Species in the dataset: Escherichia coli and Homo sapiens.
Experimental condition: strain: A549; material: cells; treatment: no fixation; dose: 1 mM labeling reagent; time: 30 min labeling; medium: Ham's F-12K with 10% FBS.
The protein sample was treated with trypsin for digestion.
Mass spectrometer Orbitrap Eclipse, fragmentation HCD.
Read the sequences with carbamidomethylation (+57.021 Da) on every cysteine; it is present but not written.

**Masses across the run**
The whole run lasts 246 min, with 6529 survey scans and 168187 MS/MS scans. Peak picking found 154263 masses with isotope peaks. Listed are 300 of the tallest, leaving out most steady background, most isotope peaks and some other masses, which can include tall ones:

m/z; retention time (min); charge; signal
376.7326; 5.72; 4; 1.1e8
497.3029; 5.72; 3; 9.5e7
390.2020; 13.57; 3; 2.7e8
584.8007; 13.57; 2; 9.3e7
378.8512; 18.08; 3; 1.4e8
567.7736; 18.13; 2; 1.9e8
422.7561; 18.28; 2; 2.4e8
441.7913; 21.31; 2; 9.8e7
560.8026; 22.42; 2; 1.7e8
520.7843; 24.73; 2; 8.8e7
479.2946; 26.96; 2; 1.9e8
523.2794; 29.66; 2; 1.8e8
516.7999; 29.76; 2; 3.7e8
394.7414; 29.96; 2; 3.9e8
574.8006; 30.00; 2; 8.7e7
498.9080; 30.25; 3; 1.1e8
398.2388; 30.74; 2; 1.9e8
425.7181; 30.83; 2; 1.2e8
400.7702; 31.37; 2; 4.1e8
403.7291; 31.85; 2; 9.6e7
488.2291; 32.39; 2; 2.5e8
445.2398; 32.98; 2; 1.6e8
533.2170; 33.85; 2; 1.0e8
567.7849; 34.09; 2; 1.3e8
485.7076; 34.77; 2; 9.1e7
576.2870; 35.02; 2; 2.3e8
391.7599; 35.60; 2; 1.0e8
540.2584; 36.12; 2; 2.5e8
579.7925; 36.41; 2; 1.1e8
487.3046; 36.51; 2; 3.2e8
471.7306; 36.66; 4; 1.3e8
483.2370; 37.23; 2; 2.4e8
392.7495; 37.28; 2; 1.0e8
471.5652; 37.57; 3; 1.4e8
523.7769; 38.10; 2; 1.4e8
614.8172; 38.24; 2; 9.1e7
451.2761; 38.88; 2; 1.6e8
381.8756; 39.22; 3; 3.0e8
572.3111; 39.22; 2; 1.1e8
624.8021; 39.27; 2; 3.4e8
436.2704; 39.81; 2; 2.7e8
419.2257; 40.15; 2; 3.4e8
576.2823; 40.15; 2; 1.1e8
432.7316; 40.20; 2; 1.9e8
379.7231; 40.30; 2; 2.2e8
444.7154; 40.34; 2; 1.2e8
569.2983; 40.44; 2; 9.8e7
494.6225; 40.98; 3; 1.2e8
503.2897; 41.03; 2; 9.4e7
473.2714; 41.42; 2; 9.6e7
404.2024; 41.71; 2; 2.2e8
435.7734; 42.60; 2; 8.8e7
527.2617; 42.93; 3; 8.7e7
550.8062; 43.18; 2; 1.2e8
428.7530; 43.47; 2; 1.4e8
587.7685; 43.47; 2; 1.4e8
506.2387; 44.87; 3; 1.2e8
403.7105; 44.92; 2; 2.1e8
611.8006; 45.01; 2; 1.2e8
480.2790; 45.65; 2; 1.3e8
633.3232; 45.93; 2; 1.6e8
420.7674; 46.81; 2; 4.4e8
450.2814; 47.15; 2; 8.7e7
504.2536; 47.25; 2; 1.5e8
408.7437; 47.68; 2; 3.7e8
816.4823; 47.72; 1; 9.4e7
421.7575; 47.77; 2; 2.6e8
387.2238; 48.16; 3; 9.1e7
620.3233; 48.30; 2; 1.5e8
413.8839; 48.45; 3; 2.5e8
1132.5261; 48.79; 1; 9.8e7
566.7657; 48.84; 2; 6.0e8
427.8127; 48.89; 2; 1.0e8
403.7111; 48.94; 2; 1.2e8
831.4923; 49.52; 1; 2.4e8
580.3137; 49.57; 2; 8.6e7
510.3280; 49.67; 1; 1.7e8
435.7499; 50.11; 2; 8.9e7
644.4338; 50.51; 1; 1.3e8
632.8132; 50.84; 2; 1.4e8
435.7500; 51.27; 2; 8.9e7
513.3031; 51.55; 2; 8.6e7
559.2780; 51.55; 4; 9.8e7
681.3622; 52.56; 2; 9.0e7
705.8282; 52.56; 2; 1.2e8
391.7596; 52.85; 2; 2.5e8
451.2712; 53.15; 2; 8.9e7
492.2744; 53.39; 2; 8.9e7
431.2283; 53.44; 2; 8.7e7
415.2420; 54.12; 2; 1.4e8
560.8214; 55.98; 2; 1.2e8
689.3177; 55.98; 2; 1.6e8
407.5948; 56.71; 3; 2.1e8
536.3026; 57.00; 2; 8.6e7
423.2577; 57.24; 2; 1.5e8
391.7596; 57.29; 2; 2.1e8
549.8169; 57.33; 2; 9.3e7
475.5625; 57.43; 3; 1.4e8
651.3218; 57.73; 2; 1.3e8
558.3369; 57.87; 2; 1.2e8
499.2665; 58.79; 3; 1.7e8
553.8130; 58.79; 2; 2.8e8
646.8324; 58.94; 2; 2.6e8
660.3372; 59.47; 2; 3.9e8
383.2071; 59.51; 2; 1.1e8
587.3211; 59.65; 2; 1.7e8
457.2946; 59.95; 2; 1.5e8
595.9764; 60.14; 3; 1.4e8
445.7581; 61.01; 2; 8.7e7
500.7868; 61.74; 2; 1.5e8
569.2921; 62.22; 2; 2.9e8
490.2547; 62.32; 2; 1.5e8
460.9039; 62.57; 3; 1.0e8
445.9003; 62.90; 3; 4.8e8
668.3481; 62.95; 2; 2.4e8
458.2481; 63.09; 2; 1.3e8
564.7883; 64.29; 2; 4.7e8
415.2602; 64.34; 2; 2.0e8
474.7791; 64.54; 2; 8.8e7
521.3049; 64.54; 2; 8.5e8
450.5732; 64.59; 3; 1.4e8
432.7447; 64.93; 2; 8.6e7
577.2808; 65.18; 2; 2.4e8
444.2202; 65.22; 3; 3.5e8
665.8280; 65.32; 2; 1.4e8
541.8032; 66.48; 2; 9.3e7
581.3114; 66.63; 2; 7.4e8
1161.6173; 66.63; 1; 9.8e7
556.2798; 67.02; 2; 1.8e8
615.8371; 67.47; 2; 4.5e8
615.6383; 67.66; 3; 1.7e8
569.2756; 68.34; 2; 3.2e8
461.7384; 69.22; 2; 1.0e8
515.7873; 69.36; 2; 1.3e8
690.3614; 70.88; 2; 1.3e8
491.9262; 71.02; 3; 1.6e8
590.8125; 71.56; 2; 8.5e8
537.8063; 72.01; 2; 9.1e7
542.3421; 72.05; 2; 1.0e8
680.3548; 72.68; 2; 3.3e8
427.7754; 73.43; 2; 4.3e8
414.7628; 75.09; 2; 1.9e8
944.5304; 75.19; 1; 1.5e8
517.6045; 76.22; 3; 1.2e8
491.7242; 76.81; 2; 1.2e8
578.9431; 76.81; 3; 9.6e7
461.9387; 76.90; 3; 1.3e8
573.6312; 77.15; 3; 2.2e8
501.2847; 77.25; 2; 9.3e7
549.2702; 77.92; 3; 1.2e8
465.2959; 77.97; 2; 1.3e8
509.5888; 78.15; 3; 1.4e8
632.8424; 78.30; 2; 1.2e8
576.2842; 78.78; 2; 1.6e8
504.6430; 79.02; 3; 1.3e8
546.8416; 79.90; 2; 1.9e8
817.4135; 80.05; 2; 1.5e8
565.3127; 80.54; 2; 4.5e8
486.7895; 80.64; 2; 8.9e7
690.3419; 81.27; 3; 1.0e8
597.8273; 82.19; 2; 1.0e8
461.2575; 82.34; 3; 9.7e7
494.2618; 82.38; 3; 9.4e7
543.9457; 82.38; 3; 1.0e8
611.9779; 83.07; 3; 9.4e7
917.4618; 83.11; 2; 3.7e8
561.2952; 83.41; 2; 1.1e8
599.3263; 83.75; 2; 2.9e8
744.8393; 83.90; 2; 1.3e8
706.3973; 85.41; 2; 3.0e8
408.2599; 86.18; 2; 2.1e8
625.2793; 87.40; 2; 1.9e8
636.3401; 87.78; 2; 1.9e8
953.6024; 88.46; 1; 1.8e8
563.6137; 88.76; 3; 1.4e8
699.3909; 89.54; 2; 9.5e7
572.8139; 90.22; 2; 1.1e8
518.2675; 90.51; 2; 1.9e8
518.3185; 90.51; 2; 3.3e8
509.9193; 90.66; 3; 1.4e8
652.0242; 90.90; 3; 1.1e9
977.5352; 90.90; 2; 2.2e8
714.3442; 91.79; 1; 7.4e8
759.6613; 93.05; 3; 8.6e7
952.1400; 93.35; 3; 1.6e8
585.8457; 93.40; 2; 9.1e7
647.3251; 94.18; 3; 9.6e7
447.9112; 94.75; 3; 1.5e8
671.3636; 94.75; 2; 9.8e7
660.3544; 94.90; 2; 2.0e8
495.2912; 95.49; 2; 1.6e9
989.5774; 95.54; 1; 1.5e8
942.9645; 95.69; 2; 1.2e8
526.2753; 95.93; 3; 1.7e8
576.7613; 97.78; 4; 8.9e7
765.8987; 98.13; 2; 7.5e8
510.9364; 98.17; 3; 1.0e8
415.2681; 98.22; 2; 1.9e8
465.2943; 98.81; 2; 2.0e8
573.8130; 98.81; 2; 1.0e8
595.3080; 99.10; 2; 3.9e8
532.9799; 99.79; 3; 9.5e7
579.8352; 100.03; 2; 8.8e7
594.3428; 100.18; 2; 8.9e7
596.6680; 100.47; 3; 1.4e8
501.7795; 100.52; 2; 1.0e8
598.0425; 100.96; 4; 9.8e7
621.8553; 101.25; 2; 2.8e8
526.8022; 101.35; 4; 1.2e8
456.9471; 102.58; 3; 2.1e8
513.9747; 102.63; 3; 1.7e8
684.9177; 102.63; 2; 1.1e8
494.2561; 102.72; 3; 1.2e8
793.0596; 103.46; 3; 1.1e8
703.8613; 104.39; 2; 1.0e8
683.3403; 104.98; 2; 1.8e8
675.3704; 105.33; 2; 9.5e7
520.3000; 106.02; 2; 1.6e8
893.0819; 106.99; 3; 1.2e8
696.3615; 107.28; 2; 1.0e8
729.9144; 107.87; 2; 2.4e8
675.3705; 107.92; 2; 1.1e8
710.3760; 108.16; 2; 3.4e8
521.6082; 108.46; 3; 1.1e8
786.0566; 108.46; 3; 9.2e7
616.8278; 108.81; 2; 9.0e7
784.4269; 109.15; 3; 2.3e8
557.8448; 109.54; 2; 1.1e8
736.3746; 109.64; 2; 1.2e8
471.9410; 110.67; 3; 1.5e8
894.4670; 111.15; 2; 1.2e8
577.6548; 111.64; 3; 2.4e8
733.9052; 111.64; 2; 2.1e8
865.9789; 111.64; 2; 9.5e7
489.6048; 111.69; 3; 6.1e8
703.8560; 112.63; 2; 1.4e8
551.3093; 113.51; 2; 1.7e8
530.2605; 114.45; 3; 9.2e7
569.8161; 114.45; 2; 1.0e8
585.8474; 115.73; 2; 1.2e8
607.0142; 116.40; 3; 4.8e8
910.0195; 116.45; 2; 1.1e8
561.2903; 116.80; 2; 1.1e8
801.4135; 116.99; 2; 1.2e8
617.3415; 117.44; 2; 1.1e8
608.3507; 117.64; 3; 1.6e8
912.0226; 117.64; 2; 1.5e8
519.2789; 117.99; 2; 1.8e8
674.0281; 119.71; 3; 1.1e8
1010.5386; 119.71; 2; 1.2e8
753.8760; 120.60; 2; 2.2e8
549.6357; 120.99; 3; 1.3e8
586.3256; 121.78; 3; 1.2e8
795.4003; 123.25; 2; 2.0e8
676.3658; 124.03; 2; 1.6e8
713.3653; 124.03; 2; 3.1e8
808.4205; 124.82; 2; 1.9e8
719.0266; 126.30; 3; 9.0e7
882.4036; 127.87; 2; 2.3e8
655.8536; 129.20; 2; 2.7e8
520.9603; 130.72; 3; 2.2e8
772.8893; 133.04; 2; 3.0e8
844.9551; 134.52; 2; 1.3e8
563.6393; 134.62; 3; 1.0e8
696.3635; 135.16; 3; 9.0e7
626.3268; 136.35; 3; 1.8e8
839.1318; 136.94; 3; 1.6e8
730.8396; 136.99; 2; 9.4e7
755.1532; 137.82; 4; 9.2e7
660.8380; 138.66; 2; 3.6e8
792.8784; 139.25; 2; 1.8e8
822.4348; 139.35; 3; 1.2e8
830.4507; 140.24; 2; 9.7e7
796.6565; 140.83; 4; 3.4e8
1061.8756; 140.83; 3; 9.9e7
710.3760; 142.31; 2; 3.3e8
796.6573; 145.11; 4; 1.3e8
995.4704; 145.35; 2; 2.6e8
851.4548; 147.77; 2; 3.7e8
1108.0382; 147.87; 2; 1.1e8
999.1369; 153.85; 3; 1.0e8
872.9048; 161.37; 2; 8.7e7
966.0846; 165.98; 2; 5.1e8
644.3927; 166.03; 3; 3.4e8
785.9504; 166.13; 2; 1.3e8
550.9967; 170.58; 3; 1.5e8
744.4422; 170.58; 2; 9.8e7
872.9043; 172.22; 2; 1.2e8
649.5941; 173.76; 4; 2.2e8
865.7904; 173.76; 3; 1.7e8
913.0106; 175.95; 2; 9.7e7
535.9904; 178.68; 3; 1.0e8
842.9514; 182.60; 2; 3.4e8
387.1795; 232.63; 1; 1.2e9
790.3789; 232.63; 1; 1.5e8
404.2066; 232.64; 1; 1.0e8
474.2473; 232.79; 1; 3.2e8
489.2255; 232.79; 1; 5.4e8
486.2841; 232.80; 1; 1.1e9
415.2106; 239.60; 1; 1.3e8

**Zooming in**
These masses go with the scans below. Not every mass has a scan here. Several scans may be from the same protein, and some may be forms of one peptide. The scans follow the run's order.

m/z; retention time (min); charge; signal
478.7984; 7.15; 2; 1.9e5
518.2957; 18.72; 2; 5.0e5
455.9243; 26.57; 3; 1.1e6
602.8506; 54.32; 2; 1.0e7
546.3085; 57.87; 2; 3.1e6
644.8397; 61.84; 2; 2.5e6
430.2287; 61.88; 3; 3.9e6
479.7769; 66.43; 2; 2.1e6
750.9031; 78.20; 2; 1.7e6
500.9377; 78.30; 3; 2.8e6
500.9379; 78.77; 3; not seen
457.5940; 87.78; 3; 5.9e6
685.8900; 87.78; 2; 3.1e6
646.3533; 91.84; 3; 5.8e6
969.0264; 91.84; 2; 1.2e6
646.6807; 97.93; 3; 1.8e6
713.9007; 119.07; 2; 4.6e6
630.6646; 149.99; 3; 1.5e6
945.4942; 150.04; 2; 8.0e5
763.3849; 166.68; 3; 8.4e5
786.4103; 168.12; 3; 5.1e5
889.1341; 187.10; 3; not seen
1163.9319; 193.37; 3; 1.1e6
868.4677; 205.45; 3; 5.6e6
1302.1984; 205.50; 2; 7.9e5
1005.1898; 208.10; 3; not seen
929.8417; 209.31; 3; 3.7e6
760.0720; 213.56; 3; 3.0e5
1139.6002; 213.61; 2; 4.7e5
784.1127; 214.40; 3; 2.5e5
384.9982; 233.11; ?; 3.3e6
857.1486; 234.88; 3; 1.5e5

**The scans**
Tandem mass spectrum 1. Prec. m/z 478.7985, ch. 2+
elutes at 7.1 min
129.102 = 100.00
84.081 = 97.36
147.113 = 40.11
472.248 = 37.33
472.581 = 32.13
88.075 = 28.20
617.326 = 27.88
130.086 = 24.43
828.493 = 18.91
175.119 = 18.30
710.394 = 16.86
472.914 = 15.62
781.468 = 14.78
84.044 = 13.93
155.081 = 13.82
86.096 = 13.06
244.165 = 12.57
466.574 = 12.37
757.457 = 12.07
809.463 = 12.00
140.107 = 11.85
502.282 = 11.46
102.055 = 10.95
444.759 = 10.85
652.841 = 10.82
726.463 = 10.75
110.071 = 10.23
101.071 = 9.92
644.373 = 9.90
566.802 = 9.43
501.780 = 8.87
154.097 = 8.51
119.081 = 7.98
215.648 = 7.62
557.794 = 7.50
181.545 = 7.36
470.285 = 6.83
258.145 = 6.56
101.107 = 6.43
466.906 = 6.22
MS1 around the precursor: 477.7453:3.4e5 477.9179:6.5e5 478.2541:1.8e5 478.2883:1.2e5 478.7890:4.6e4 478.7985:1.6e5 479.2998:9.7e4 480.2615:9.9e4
Potential peptides:
1. KAINK(prop)AQK (fairly confident)
From: Histone H2B type 1-M (H2BC14, Q99879)
Peak labels:
147.113 y1
644.373 y5
757.457 y6
828.493 y7
129.102 y1-H2O
130.086 y1-NH3
258.145 y2-NH3
101.107 a1
470.285 p-NH3++
84.044 imm Q-NH3
84.081 imm K-NH3
86.096 imm L/I
101.071 imm Q

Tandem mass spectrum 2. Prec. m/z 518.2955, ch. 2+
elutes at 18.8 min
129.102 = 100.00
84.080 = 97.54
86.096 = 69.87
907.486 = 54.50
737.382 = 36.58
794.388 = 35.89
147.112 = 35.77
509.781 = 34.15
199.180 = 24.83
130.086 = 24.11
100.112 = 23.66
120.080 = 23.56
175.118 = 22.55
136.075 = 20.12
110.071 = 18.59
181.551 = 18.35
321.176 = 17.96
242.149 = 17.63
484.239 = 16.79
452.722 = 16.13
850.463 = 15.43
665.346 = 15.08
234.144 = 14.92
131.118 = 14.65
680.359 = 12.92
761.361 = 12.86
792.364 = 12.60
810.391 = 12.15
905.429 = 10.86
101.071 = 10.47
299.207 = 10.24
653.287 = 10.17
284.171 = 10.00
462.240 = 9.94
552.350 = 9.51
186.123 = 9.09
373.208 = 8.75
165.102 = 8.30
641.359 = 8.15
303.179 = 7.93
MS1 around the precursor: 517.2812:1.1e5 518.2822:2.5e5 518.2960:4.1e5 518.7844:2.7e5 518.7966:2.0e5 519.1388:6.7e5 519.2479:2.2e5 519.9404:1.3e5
Potential peptides:
1. KGIGPVYSSK (confident)
From: Adenylosuccinate synthetase isozyme 2 (ADSS2, P30520)
Peak labels:
147.112 y1
234.144 y2
321.176 y3
484.239 y4
680.359 y6
737.382 y7
850.463 y8
907.486 y9
186.123 b2
299.207 b3
552.350 b6
129.102 y1-H2O
130.086 y1-NH3
509.781 p-NH3++
84.080 imm K-NH3
86.096 imm L/I
136.075 imm Y

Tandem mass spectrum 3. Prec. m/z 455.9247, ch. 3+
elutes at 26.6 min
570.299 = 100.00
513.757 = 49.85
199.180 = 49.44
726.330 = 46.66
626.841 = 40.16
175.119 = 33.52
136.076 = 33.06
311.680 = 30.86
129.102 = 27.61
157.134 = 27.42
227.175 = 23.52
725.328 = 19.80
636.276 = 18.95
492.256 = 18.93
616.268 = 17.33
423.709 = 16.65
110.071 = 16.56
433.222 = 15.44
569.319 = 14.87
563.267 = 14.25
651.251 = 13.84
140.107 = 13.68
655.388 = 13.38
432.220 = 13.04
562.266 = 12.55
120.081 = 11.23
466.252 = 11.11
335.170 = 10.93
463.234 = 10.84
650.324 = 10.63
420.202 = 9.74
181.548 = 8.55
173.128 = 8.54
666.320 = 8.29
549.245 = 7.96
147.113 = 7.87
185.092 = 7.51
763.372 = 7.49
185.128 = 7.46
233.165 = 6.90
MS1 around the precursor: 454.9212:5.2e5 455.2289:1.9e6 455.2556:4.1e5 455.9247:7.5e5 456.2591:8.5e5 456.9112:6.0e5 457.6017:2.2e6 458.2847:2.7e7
Potential peptides:
1. ILITTSDRPHGR (confident)
From: Ribosome production factor 1 (RPF1, Q9H9Y2)
Peak labels:
175.119 y1
466.252 y4
311.680 y5++
463.234 y8++
513.757 y9++
570.299 y10++
626.841 y11++
227.175 b2
199.180 a2
110.071 imm H

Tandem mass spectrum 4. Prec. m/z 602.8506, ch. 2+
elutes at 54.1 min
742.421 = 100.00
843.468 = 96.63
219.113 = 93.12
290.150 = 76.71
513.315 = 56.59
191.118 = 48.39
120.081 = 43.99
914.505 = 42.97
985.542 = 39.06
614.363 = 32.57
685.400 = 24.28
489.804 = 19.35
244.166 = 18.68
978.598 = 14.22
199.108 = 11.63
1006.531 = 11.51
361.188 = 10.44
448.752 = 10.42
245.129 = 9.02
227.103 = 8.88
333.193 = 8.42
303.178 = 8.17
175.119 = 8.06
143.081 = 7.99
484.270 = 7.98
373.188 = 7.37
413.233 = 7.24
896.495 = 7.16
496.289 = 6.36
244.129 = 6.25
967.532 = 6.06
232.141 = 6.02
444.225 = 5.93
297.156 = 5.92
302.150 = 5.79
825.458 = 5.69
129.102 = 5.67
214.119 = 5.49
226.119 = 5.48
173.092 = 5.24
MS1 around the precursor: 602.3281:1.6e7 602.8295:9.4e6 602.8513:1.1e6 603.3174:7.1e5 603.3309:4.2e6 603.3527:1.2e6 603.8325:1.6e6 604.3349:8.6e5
Potential peptides: unassigned

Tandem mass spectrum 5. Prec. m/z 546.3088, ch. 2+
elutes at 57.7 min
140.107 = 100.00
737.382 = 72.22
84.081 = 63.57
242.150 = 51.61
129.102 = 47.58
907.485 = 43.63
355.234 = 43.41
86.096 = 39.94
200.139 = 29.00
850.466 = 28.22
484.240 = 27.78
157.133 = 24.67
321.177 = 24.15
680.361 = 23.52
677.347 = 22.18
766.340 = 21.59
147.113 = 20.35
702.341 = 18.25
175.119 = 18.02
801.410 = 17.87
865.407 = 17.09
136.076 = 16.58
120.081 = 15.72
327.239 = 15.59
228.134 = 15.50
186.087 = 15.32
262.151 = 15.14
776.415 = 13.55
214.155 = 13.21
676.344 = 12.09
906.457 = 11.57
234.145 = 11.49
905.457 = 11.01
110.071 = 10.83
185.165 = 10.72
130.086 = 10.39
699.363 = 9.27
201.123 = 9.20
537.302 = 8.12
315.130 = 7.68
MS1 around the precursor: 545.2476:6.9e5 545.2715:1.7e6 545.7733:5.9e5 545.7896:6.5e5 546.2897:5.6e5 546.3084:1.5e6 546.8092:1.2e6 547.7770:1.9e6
Compared with scan 2, the neutral mass is about 56.03 Da heavier. Recurring here: that scan's y1, y2, y3, y4, y6, y7, y8 and y9. Shifted by that mass: that scan's b2 to 242.150, b3 to 355.234.
Potential peptides:
1. K(prop)GIGPVYSSK (fairly confident)
From: Adenylosuccinate synthetase isozyme 2 (ADSS2, P30520)
Peak labels:
147.113 y1
234.145 y2
321.177 y3
484.240 y4
680.361 y6
737.382 y7
850.466 y8
907.485 y9
242.150 b2
355.234 b3
129.102 y1-H2O
130.086 y1-NH3
157.133 a1
214.155 a2
327.239 a3
537.302 p-H2O++
228.134 internal GIG
84.081 imm K-NH3
86.096 imm L/I
136.076 imm Y

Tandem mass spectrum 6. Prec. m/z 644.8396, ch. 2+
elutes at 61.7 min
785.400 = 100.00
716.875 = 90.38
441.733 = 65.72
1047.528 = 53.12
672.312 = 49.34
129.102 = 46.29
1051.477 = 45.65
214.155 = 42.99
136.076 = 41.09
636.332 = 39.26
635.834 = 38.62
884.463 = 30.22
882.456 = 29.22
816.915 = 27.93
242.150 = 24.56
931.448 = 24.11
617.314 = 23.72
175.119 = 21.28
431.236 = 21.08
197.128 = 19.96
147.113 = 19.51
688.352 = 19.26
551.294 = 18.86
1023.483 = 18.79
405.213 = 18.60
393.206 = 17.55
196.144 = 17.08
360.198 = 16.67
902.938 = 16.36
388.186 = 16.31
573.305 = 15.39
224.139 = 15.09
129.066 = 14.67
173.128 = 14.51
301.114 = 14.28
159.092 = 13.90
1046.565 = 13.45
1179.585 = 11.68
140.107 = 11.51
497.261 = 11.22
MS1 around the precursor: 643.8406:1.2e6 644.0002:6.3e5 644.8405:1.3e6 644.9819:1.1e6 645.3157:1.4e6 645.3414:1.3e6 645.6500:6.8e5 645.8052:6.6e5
Potential peptides:
1. QLYVLGHEAMK (confident)
From: Ubiquitin-like modifier-activating enzyme 1 (UBA1, P22314)
Peak labels:
147.113 y1
672.312 y6
785.400 y7
393.206 y7++
884.463 y8
1047.528 y9
242.150 b2
405.213 b3
129.102 y1-H2O
224.139 b2-H2O
388.186 b3-NH3
497.261 b9-H2O++
214.155 a2
635.834 p-H2O++
636.332 p-NH3++
136.076 imm Y

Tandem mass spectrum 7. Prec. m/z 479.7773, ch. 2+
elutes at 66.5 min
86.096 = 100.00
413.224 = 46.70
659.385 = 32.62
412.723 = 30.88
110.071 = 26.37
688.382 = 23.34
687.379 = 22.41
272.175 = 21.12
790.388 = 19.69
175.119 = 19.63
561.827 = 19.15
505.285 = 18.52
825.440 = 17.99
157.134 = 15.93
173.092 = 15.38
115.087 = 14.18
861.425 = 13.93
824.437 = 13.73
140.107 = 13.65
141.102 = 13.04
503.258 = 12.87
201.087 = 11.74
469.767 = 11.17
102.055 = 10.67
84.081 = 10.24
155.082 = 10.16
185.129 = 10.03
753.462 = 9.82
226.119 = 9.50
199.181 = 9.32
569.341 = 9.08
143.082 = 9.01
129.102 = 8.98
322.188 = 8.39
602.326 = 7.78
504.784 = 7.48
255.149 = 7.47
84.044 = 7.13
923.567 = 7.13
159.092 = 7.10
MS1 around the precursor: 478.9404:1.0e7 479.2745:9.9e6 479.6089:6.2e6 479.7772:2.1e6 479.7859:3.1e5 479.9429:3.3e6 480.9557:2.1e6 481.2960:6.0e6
Potential peptides: unassigned

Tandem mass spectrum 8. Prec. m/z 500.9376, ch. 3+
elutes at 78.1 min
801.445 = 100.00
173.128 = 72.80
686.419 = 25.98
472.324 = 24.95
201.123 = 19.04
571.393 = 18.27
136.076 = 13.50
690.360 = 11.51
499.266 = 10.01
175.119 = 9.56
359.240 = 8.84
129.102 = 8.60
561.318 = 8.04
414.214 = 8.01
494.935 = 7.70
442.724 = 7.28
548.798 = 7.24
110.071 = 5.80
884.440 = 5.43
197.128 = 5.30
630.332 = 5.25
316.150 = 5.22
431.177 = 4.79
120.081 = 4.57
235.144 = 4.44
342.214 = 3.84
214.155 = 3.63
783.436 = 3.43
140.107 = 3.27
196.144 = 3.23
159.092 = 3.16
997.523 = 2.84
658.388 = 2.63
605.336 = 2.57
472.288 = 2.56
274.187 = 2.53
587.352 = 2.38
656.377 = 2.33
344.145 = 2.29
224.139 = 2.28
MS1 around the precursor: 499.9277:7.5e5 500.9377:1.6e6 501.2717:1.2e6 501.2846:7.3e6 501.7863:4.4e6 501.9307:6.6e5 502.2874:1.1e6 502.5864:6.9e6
Against scan 6, this peptide measures about 212.13 Da heavier. Moved by the same mass, divided by the ion's charge: scan 6's y1 to 359.240 (y2 here), y6 to 884.440 (y7 here), y7 to 997.523 (y8 here), y7++ to 499.266 (y8++ here).
Potential peptides:
1. QLYVLGHEAMK(prop)R (fairly confident)
From: Ubiquitin-like modifier-activating enzyme 1 (UBA1, P22314)
Peak labels:
175.119 y1
359.240 y2
561.318 y4
690.360 y5
414.214 y6++
884.440 y7
442.724 y7++
997.523 y8
499.266 y8++
548.798 y9++
630.332 y10++
342.214 y2-NH3
224.139 b2-H2O
656.377 b6-H2O
214.155 a2
494.935 p-H2O+++
110.071 imm H
136.076 imm Y

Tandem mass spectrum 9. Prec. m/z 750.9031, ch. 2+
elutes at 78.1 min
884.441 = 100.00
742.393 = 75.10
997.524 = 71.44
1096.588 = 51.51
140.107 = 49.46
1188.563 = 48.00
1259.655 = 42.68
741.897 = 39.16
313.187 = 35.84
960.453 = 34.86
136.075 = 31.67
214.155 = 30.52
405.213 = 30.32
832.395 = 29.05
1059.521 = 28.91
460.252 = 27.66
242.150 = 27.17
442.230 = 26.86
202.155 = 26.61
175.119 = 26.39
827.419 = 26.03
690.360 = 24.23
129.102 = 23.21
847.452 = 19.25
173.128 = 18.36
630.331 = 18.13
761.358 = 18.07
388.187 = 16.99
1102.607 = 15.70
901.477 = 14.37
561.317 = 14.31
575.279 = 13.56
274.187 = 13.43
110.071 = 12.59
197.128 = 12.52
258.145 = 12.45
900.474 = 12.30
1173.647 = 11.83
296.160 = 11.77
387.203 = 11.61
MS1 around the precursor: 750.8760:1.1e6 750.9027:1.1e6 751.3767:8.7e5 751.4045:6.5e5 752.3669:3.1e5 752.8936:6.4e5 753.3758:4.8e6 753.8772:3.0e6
Same neutral mass as scan 8, in a different charge state and at about the same time. The peaks in common include scan 8's y1, y4, y5, y7, y8 and y10++.
Potential peptides:
1. QLYVLGHEAMK(prop)R (fairly confident)
From: Ubiquitin-like modifier-activating enzyme 1 (UBA1, P22314)
Peak labels:
175.119 y1
561.317 y4
690.360 y5
827.419 y6
884.441 y7
997.524 y8
1096.588 y9
1259.655 y10
630.331 y10++
242.150 b2
405.213 b3
387.203 b3-H2O
388.187 b3-NH3
214.155 a2
741.897 p-H2O++
742.393 p-NH3++
110.071 imm H
136.075 imm Y

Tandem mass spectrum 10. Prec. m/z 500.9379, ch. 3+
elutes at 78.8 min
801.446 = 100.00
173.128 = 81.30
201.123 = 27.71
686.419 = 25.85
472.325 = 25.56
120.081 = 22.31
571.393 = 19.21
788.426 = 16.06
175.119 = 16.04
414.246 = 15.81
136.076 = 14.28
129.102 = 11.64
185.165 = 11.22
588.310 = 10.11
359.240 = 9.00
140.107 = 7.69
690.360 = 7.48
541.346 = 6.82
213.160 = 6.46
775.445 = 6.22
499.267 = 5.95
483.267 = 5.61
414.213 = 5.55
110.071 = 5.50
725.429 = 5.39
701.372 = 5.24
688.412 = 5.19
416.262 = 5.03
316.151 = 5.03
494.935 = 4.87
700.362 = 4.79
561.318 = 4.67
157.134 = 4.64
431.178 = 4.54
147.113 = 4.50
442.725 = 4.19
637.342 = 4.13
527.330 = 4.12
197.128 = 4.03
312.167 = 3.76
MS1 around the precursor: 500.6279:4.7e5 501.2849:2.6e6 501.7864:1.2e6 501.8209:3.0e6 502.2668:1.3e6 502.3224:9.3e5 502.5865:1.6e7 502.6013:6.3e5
Potential peptides:
1. QLYVLGHEAMK(prop)R (tentative)
From: Ubiquitin-like modifier-activating enzyme 1 (UBA1, P22314), if the peptide is right
Peak labels:
175.119 y1
359.240 y2
561.318 y4
690.360 y5
414.213 y6++
442.725 y7++
499.267 y8++
494.935 p-H2O+++
110.071 imm H
136.076 imm Y

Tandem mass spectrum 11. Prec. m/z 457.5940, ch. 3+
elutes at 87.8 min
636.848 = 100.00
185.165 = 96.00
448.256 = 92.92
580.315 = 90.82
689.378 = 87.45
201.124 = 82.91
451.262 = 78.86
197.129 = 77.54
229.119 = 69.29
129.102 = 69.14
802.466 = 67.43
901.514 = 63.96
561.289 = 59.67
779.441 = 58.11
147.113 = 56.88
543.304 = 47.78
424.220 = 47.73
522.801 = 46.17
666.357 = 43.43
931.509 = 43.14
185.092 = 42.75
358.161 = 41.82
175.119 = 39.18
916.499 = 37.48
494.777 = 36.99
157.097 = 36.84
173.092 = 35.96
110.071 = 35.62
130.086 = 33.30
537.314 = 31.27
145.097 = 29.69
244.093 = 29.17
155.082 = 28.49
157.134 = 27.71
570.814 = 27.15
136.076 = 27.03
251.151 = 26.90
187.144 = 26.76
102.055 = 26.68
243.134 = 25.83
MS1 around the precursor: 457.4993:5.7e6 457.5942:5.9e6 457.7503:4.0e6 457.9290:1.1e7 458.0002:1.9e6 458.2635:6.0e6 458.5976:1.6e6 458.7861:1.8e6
Potential peptides:
1. ATLPSPDKLPGFK (confident)
From: Ubiquitin-like modifier-activating enzyme 1 (UBA1, P22314)
Peak labels:
147.113 y1
448.256 y4
901.514 y8
451.262 y8++
494.777 y9++
543.304 y10++
173.092 b2
129.102 y1-H2O
130.086 y1-NH3
155.082 b2-H2O
145.097 a2
Looks chimeric with: QLEAIDQLHLEYAKR [z=4] - y1 175.119, y4 537.314, y5 666.357, y6 779.441, y7 916.499

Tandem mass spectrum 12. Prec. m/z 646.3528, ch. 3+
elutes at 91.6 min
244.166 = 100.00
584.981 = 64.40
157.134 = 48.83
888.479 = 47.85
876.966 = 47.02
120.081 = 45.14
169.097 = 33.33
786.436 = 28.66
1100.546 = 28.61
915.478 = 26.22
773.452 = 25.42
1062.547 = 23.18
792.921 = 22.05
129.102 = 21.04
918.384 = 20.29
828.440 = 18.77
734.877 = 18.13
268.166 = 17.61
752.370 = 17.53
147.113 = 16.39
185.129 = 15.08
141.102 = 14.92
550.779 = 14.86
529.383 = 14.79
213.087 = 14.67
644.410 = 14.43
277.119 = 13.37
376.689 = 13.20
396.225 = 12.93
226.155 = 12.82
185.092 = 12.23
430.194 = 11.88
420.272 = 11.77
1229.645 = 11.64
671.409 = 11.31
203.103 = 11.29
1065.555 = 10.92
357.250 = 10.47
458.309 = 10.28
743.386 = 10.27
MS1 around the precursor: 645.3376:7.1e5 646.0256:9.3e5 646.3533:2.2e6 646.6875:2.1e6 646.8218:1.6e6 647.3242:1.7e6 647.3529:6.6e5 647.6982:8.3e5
Potential peptides:
1. ALPAVQQNNLDEDLIRK (confident)
From: Ubiquitin-like modifier-activating enzyme 1 (UBA1, P22314)
Peak labels:
147.113 y1
529.383 y4
644.410 y5
773.452 y6
888.479 y7
1229.645 y10
743.386 y12++
792.921 y13++
828.440 y14++
876.966 y15++
584.981 y15+++
185.129 b2
129.102 y1-H2O
734.877 y12-NH3++
157.134 a2
268.166 internal PAV
396.225 internal PAVQ

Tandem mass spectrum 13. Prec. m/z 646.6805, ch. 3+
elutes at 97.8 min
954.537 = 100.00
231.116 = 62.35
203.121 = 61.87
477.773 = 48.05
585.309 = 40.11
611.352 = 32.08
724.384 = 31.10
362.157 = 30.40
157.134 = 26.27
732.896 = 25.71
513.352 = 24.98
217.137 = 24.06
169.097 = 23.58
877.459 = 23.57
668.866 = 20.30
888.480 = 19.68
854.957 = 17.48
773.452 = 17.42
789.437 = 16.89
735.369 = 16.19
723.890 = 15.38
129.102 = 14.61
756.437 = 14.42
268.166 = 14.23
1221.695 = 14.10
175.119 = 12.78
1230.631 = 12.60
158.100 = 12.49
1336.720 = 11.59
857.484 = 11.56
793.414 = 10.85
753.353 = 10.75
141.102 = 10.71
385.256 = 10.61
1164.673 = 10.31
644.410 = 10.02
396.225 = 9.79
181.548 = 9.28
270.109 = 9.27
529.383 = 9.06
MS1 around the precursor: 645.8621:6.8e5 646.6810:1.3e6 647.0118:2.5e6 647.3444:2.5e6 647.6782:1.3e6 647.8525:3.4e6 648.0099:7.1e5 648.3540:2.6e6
Compared with scan 12, the neutral mass is about 0.98 Da heavier. The peaks in common include that scan's y4, y5, y6 and y7. Shifted by that mass, divided by the ion's charge: that scan's y10 to 1230.631, y13++ to 793.414, y15++ to 877.459, y15+++ to 585.309.
Potential peptides:
1. ALPAVQQN(deam)NLDEDLIRK (tentative)
2. ALPAVQQNN(deam)LDEDLIRK (doubtful)
From: Ubiquitin-like modifier-activating enzyme 1 (UBA1, P22314)
Peak labels, taking the likeliest candidate:
529.383 y4
644.410 y5
773.452 y6
888.480 y7
1230.631 y10
793.414 y13++
877.459 y15++
585.309 y15+++
129.102 y1-H2O
735.369 y12-NH3++
157.134 a2

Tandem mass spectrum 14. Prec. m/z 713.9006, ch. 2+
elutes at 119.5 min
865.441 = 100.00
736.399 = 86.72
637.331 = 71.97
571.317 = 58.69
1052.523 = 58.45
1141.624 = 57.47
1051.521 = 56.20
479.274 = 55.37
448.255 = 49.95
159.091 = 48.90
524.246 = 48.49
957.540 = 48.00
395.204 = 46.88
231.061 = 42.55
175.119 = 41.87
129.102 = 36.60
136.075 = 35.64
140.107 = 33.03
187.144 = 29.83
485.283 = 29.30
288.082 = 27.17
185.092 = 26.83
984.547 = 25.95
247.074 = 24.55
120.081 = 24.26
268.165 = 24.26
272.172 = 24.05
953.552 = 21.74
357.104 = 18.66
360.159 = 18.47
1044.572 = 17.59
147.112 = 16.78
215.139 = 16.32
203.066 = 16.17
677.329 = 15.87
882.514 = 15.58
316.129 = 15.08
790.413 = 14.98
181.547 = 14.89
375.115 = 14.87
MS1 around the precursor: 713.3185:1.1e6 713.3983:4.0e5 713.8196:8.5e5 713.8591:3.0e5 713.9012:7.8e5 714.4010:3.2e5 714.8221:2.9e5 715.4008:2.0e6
Potential peptides:
1. ATLPSPDK(prop)LPGFK (tentative)
From: Ubiquitin-like modifier-activating enzyme 1 (UBA1, P22314), if the peptide is right
Peak labels:
147.112 y1
448.255 y4
957.540 y8
479.274 y8++
1044.572 y9
1141.624 y10
571.317 y10++
129.102 y1-H2O
268.165 b3-H2O
120.081 imm F

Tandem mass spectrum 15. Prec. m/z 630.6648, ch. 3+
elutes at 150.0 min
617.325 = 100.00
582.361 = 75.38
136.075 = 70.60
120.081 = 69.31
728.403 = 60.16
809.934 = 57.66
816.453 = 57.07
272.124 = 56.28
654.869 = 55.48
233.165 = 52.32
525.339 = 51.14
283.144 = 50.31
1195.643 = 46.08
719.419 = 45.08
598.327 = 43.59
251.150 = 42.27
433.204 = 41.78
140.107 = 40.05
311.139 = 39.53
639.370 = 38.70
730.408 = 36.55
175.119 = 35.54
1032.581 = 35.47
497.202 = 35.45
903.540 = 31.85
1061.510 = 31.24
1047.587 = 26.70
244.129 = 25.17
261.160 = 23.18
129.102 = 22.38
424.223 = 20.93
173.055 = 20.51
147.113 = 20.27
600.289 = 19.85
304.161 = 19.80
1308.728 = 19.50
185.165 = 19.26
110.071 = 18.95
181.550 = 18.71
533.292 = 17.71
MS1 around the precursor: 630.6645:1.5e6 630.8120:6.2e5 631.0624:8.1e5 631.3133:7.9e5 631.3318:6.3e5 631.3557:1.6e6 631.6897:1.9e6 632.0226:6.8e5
Potential peptides:
1. DGVYFLYEALHGPPK(prop)K (fairly confident)
From: Adenylosuccinate synthetase isozyme 2 (ADSS2, P30520)
Peak labels:
147.113 y1
525.339 y4
582.361 y5
719.419 y6
903.540 y8
1032.581 y9
1195.643 y10
598.327 y10++
1308.728 y11
654.869 y11++
728.403 y12++
809.934 y13++
173.055 b2
272.124 b3
129.102 y1-H2O
244.129 a3
233.165 internal FL-CO
251.150 internal LH
261.160 internal FL
283.144 internal YF-CO
311.139 internal YF
424.223 internal YFL
110.071 imm H
120.081 imm F
136.075 imm Y

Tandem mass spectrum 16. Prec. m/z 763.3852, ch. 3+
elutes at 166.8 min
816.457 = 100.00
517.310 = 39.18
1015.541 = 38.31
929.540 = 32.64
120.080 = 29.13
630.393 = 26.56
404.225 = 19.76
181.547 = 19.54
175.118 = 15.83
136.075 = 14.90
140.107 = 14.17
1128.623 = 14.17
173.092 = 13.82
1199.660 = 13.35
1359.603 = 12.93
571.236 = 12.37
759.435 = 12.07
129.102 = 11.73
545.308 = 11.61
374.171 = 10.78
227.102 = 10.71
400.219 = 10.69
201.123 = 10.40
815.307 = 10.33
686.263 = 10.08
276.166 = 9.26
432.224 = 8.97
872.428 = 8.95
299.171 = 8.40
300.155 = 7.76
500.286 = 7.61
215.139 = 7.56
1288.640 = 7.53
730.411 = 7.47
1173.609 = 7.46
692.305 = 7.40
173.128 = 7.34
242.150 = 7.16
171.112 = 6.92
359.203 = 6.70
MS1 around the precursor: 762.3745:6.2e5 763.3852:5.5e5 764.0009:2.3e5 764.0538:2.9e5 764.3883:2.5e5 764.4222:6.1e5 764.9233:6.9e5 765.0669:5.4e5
Potential peptides:
1. VGIGAFPTEQDN(deam)EIGELLQTR (fairly confident)
From: Adenylosuccinate synthetase isozyme 2 (ADSS2, P30520)
Peak labels:
175.118 y1
276.166 y2
404.225 y3
517.310 y4
630.393 y5
759.435 y6
816.457 y7
929.540 y8
1173.609 y10
1288.640 y11
872.428 y15++
545.308 b6
1359.603 b13
500.286 y4-NH3
400.219 y7-NH3++
129.102 a2
171.112 internal GI
242.150 internal LQ
299.171 internal GIGA
300.155 internal EIG
571.236 internal PTEQD
686.263 internal PTEQDN(deam)
120.080 imm F

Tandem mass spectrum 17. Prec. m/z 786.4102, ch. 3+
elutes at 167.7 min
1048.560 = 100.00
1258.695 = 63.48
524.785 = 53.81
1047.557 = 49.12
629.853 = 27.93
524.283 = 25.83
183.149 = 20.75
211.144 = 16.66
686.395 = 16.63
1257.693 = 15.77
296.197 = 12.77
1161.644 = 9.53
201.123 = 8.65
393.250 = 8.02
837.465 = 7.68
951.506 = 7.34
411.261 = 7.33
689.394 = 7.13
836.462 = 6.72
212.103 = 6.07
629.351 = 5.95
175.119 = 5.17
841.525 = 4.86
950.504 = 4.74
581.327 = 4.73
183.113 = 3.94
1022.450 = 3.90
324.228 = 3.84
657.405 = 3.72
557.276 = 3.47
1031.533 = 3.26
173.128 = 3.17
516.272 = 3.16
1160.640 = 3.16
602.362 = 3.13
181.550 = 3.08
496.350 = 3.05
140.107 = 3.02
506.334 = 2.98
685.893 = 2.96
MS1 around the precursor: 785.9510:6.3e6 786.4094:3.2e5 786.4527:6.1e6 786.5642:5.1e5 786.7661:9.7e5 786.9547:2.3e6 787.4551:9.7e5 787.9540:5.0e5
Potential peptides:
1. IVPEWQDYDQEIK(prop)QLQIR (doubtful)
From: UDP-glucose:glycoprotein glucosyltransferase 1 (UGGT1, Q9NYU2), if the peptide is right
Peak labels:
175.119 y1
657.405 y5
841.525 y6

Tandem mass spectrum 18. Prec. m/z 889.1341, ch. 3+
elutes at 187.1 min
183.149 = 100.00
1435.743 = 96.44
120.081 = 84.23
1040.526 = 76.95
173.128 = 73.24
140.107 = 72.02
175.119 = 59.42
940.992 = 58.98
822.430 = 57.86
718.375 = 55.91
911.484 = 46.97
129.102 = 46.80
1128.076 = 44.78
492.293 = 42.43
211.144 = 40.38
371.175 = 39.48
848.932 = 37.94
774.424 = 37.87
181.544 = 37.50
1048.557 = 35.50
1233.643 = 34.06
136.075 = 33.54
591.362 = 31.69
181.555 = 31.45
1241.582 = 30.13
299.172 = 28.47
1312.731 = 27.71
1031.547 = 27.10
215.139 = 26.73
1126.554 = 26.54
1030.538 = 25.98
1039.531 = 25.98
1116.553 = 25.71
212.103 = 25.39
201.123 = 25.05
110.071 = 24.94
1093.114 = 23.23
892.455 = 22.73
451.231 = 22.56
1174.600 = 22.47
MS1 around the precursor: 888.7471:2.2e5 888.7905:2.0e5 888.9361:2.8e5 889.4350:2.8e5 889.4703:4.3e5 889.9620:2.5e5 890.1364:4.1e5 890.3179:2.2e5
Potential peptides:
1. SIPICTLK(prop)NFPNAIEHTLQWAR (tentative)
From: Ubiquitin-like modifier-activating enzyme 1 (UBA1, P22314), if the peptide is right
Peak labels:
175.119 y1
774.424 y6
911.484 y7
1040.526 y8
1435.743 y12
718.375 y12++
848.932 y14++
940.992 y15++
1128.076 y18++
822.430 y20+++
201.123 b2
173.128 a2
183.149 internal IP-CO
211.144 internal IP
212.103 internal PN
215.139 internal TL
299.172 internal K(prop)N
371.175 internal PIC
451.231 internal AIEH
110.071 imm H
120.081 imm F

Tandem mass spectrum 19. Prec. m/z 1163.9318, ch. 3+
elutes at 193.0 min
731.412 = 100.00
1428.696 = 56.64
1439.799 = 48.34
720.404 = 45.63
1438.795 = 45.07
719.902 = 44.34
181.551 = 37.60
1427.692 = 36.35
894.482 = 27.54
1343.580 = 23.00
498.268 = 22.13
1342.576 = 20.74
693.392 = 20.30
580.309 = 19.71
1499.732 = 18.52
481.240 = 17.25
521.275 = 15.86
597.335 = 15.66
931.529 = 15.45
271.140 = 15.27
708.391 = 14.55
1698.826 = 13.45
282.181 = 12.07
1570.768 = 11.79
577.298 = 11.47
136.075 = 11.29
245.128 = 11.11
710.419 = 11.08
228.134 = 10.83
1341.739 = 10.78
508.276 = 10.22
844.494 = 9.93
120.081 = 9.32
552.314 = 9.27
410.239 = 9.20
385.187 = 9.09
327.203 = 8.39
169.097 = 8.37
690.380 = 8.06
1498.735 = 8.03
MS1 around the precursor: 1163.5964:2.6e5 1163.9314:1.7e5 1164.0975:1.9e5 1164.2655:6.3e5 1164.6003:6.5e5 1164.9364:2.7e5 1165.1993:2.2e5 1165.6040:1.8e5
Potential peptides:
1. GNVQVVIPFLTESYSSSQDPPEK(prop)SIPICTLK (tentative)
From: Ubiquitin-like modifier-activating enzyme 1 (UBA1, P22314), if the peptide is right
Peak labels:
521.275 y4
731.412 y6
844.494 y7
931.529 y8
1341.739 y11
1438.795 y12
719.902 y12++
271.140 b3
498.268 b5
597.335 b6
710.419 b7
481.240 b5-NH3
580.309 b6-NH3
693.392 b7-NH3
228.134 internal VQ
245.128 internal PF
327.203 internal VQV
508.276 internal PPEK(prop)
708.391 internal PPEK(prop)SI
120.081 imm F
136.075 imm Y
720.404 y12++ isotope
1439.799 y12 isotope

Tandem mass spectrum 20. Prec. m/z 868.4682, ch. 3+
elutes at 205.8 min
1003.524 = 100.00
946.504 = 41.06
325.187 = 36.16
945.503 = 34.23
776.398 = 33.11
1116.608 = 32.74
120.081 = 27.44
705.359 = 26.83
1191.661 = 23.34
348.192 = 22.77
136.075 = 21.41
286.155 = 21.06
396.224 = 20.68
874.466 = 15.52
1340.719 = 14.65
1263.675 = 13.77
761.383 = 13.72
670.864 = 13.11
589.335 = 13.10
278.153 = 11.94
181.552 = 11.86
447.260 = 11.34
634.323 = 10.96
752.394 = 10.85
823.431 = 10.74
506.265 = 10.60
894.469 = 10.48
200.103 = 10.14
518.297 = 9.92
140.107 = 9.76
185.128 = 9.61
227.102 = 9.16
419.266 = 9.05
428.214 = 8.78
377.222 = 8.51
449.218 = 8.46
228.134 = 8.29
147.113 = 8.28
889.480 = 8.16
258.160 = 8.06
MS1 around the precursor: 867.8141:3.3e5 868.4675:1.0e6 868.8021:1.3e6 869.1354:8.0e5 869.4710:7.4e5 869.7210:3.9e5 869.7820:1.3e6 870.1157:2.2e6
Potential peptides:
1. LAYVAAGDLAPINAFIGGLAAQEVMK (confident)
From: Ubiquitin-like modifier-activating enzyme 1 (UBA1, P22314)
Peak labels:
147.113 y1
278.153 y2
377.222 y3
506.265 y4
634.323 y5
705.359 y6
776.398 y7
889.480 y8
946.504 y9
1003.524 y10
1116.608 y11
1263.675 y12
185.128 b2
348.192 b3
447.260 b4
518.297 b5
589.335 b6
761.383 b8
874.466 b9
945.503 b10
1340.719 b14
419.266 a4
200.103 internal AQ
228.134 internal IN
325.187 internal PIN
396.224 internal APIN
428.214 internal AQEV
120.081 imm F
136.075 imm Y

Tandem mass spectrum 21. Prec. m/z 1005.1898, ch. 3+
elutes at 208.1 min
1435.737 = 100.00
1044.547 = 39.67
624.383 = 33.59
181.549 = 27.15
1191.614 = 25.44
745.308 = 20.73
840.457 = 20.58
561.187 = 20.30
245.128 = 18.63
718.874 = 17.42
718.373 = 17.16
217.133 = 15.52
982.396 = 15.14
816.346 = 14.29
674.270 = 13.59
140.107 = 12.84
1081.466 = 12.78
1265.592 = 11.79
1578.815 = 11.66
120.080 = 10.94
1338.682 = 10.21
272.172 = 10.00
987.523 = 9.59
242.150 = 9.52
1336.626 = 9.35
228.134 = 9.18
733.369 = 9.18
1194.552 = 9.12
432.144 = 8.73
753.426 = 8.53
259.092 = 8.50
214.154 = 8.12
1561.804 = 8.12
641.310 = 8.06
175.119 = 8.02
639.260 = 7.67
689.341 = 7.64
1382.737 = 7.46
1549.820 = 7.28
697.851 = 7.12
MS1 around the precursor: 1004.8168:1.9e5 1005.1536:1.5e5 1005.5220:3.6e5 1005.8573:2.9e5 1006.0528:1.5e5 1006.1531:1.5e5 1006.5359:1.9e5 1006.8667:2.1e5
Potential peptides:
1. QLDSYKN(deam)GFLNLALPFFGFSEPLAAPR (leaning)
2. QLDSYKNGFLN(deam)LALPFFGFSEPLAAPR (doubtful)
From: Ubiquitin-like modifier-activating enzyme 1 (UBA1, P22314)
Peak labels, taking the likeliest candidate:
175.119 y1
272.172 y2
624.383 y6
753.426 y7
840.457 y8
987.523 y9
1044.547 y10
1191.614 y11
1338.682 y12
1435.737 y13
718.373 y13++
242.150 b2
641.310 b11++
697.851 b12++
733.369 b13++
1578.815 b14
689.341 b12-NH3++
214.154 a2
217.133 internal PF-CO
228.134 internal LN
245.128 internal PF
120.080 imm F
718.874 y13++ isotope

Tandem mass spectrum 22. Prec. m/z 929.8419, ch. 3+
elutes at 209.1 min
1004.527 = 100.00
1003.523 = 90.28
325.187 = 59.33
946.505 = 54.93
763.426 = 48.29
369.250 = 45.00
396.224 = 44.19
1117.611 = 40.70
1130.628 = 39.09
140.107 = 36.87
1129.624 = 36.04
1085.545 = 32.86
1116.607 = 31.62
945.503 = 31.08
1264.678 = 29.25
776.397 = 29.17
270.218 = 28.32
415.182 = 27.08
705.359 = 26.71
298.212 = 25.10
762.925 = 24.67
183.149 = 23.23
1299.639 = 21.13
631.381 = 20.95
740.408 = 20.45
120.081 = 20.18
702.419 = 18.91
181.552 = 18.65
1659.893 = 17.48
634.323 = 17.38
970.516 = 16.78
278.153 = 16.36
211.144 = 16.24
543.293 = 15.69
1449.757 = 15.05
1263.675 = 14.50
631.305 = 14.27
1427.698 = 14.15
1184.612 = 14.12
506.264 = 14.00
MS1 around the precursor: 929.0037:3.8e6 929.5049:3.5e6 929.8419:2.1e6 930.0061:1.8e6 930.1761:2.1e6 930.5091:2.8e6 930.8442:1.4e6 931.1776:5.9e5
Against scan 20, this peptide measures about 184.12 Da heavier. The peaks in common include that scan's y4, y5, y6, y7, y9, y10, y11 and y12. Moved by the same mass: that scan's b2 to 369.250 (b3 here), b4 to 631.381 (b5 here), b5 to 702.419 (b6 here), b8 to 945.503 (b9 here), b10 to 1129.624 (b11 here).
Potential peptides:
1. K(prop)LAYVAAGDLAPINAFIGGLAAQEVMK (fairly confident)
2. (prop)-KLAYVAAGDLAPINAFIGGLAAQEVMK (doubtful)
From: Ubiquitin-like modifier-activating enzyme 1 (UBA1, P22314)
Peak labels, taking the likeliest candidate:
278.153 y2
506.264 y4
634.323 y5
705.359 y6
776.397 y7
946.505 y9
1003.523 y10
1116.607 y11
1263.675 y12
298.212 b2
369.250 b3
631.381 b5
702.419 b6
945.503 b9
1129.624 b11
762.925 b15++
970.516 y19-H2O++
270.218 a2
183.149 internal PI-CO
211.144 internal PI
325.187 internal PIN
396.224 internal APIN
543.293 internal PINAF
120.081 imm F
1004.527 y10 isotope
1117.611 y11 isotope
1130.628 b11 isotope

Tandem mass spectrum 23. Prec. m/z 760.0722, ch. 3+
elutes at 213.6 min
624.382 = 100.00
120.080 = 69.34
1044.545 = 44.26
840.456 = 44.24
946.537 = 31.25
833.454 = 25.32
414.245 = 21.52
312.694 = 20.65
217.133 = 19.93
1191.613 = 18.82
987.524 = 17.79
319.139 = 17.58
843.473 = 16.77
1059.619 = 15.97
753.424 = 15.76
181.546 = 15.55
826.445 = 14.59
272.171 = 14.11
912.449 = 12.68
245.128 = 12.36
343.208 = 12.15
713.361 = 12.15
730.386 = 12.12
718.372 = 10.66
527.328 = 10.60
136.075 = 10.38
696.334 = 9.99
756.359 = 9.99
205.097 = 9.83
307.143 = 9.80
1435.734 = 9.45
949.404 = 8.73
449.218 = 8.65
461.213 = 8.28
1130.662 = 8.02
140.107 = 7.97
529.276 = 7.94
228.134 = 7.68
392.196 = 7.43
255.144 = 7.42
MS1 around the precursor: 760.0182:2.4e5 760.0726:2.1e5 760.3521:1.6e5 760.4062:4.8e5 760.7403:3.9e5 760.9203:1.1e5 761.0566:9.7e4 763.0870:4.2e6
Potential peptides:
1. NGFLNLALPFFGFSEPLAAPR (confident)
From: Ubiquitin-like modifier-activating enzyme 1 (UBA1, P22314)
Peak labels:
272.171 y2
343.208 y3
414.245 y4
527.328 y5
624.382 y6
312.694 y6++
753.424 y7
840.456 y8
987.524 y9
1044.545 y10
1191.613 y11
1435.734 y13
718.372 y13++
319.139 b3
730.386 b7
843.473 b8
255.144 y2-NH3
713.361 b7-NH3
826.445 b8-NH3
217.133 internal PF-CO
228.134 internal LN
245.128 internal PF
392.196 internal PFF
449.218 internal PFFG
120.080 imm F
Looks chimeric with: FGANAILGVSLAVCK [z=2] - b2 205.097, y2 307.143, b5 461.213, y8 833.454, y9 946.537, y10 1059.619, y11 1130.662

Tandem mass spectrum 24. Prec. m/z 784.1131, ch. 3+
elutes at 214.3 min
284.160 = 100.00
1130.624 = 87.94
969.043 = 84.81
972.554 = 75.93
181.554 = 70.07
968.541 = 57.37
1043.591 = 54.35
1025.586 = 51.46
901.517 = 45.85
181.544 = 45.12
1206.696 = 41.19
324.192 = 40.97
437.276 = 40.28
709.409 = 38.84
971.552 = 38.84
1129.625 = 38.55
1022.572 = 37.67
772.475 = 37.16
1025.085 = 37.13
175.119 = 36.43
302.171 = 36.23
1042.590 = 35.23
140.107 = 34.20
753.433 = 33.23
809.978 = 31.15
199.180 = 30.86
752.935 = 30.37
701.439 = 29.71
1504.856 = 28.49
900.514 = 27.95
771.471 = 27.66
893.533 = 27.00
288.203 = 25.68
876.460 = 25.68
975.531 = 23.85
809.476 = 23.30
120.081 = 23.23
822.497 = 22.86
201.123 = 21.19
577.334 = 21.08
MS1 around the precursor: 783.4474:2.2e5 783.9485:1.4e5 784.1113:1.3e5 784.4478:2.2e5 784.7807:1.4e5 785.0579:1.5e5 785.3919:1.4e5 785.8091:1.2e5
Potential peptides:
1. STIIGNFIANLK(prop)EALGHQVIR (fairly confident)
From: Probable arginine--tRNA ligase, mitochondrial (RARS2, Q5T160)
Peak labels:
175.119 y1
288.203 y2
709.409 y6
822.497 y7
893.533 y8
1022.572 y9
1206.696 y10
1504.856 y13
752.935 y13++
809.476 y14++
968.541 y17++
1025.085 y18++
302.171 b3
284.160 b3-H2O
120.081 imm F
753.433 y13++ isotope
809.978 y14++ isotope
969.043 y17++ isotope
1025.586 y18++ isotope

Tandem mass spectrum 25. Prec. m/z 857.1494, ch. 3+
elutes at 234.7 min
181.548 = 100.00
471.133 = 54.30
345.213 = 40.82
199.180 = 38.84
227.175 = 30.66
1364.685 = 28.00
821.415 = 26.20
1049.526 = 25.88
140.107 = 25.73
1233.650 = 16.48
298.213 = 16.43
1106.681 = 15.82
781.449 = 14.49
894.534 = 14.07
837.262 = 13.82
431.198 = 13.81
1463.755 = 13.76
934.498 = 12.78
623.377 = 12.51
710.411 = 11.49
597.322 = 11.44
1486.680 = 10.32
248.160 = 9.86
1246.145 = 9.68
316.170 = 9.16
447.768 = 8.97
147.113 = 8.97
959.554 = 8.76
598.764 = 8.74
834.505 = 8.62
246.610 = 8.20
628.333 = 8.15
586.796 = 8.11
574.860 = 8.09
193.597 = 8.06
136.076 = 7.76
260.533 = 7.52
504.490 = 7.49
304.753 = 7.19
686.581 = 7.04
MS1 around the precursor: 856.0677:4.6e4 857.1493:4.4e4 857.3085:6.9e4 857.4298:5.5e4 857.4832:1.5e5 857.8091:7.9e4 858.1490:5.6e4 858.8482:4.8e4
Potential peptides:
1. ILASPVELALVVMK(prop)DLSQNFPTK (fairly confident)
From: UDP-glucose:glycoprotein glucosyltransferase 1 (UGGT1, Q9NYU2)
Peak labels:
147.113 y1
248.160 y2
345.213 y3
821.415 y7
934.498 y8
1049.526 y9
1233.650 y10
1364.685 y11
1463.755 y12
227.175 b2
298.213 b3
710.411 b7
894.534 b9
1106.681 b11
199.180 a2
316.170 internal MK(prop)
431.198 internal MK(prop)D
623.377 internal PVELAL

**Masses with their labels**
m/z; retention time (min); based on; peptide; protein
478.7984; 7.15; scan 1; KAINK(prop)AQK; H2BC14
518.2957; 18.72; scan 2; KGIGPVYSSK; ADSS2
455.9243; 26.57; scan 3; ILITTSDRPHGR; RPF1
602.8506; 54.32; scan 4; not assigned; -
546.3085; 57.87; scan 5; K(prop)GIGPVYSSK; ADSS2
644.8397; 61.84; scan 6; QLYVLGHEAMK; UBA1
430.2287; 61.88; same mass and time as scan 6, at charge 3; QLYVLGHEAMK; UBA1
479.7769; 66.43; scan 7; not assigned; -
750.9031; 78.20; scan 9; QLYVLGHEAMK(prop)R; UBA1
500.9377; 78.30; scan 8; QLYVLGHEAMK(prop)R; UBA1
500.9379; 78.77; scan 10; QLYVLGHEAMK(prop)R (only a guess); UBA1, if the peptide is right
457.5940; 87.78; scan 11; ATLPSPDKLPGFK; UBA1
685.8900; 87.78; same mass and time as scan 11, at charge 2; ATLPSPDKLPGFK; UBA1
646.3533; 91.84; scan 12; ALPAVQQNNLDEDLIRK; UBA1
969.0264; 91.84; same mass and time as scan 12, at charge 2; ALPAVQQNNLDEDLIRK; UBA1
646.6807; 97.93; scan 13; ALPAVQQN(deam)NLDEDLIRK (site uncertain); UBA1
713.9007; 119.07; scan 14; ATLPSPDK(prop)LPGFK (only a guess); UBA1, if the peptide is right
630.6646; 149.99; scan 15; DGVYFLYEALHGPPK(prop)K; ADSS2
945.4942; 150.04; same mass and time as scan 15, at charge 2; DGVYFLYEALHGPPK(prop)K; ADSS2
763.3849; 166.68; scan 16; VGIGAFPTEQDN(deam)EIGELLQTR; ADSS2
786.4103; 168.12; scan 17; IVPEWQDYDQEIK(prop)QLQIR (only a guess); UGGT1, if the peptide is right
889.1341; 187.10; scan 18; SIPICTLK(prop)NFPNAIEHTLQWAR (only a guess); UBA1, if the peptide is right
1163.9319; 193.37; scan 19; GNVQVVIPFLTESYSSSQDPPEK(prop)SIPICTLK (only a guess); UBA1, if the peptide is right
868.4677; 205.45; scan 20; LAYVAAGDLAPINAFIGGLAAQEVMK; UBA1
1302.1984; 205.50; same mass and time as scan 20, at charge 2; LAYVAAGDLAPINAFIGGLAAQEVMK; UBA1
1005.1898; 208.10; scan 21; QLDSYKN(deam)GFLNLALPFFGFSEPLAAPR (site uncertain); UBA1
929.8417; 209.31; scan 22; K(prop)LAYVAAGDLAPINAFIGGLAAQEVMK (site uncertain); UBA1
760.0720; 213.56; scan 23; NGFLNLALPFFGFSEPLAAPR; UBA1
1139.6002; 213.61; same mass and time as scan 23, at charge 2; NGFLNLALPFFGFSEPLAAPR; UBA1
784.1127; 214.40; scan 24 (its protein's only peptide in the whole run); STIIGNFIANLK(prop)EALGHQVIR; RARS2 (rests on one peptide)
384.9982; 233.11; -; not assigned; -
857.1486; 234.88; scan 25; ILASPVELALVVMK(prop)DLSQNFPTK; UGGT1

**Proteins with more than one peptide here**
- Scans 2, 5, 15 and 16: 3 peptides of Adenylosuccinate synthetase isozyme 2 (ADSS2, P30520). These scans cover residues 164-173, 233-248 and 304-324 of its 456 residues.
- Scans 6, 8, 9, 11, 12, 13, 20, 21, 22 and 23: 8 peptides of Ubiquitin-like modifier-activating enzyme 1 (UBA1, P22314). These scans cover residues 58-69, 369-411, 831-843 and 918-944 of its 1058 residues. Scans 10, 14, 18 and 19 may belong here too.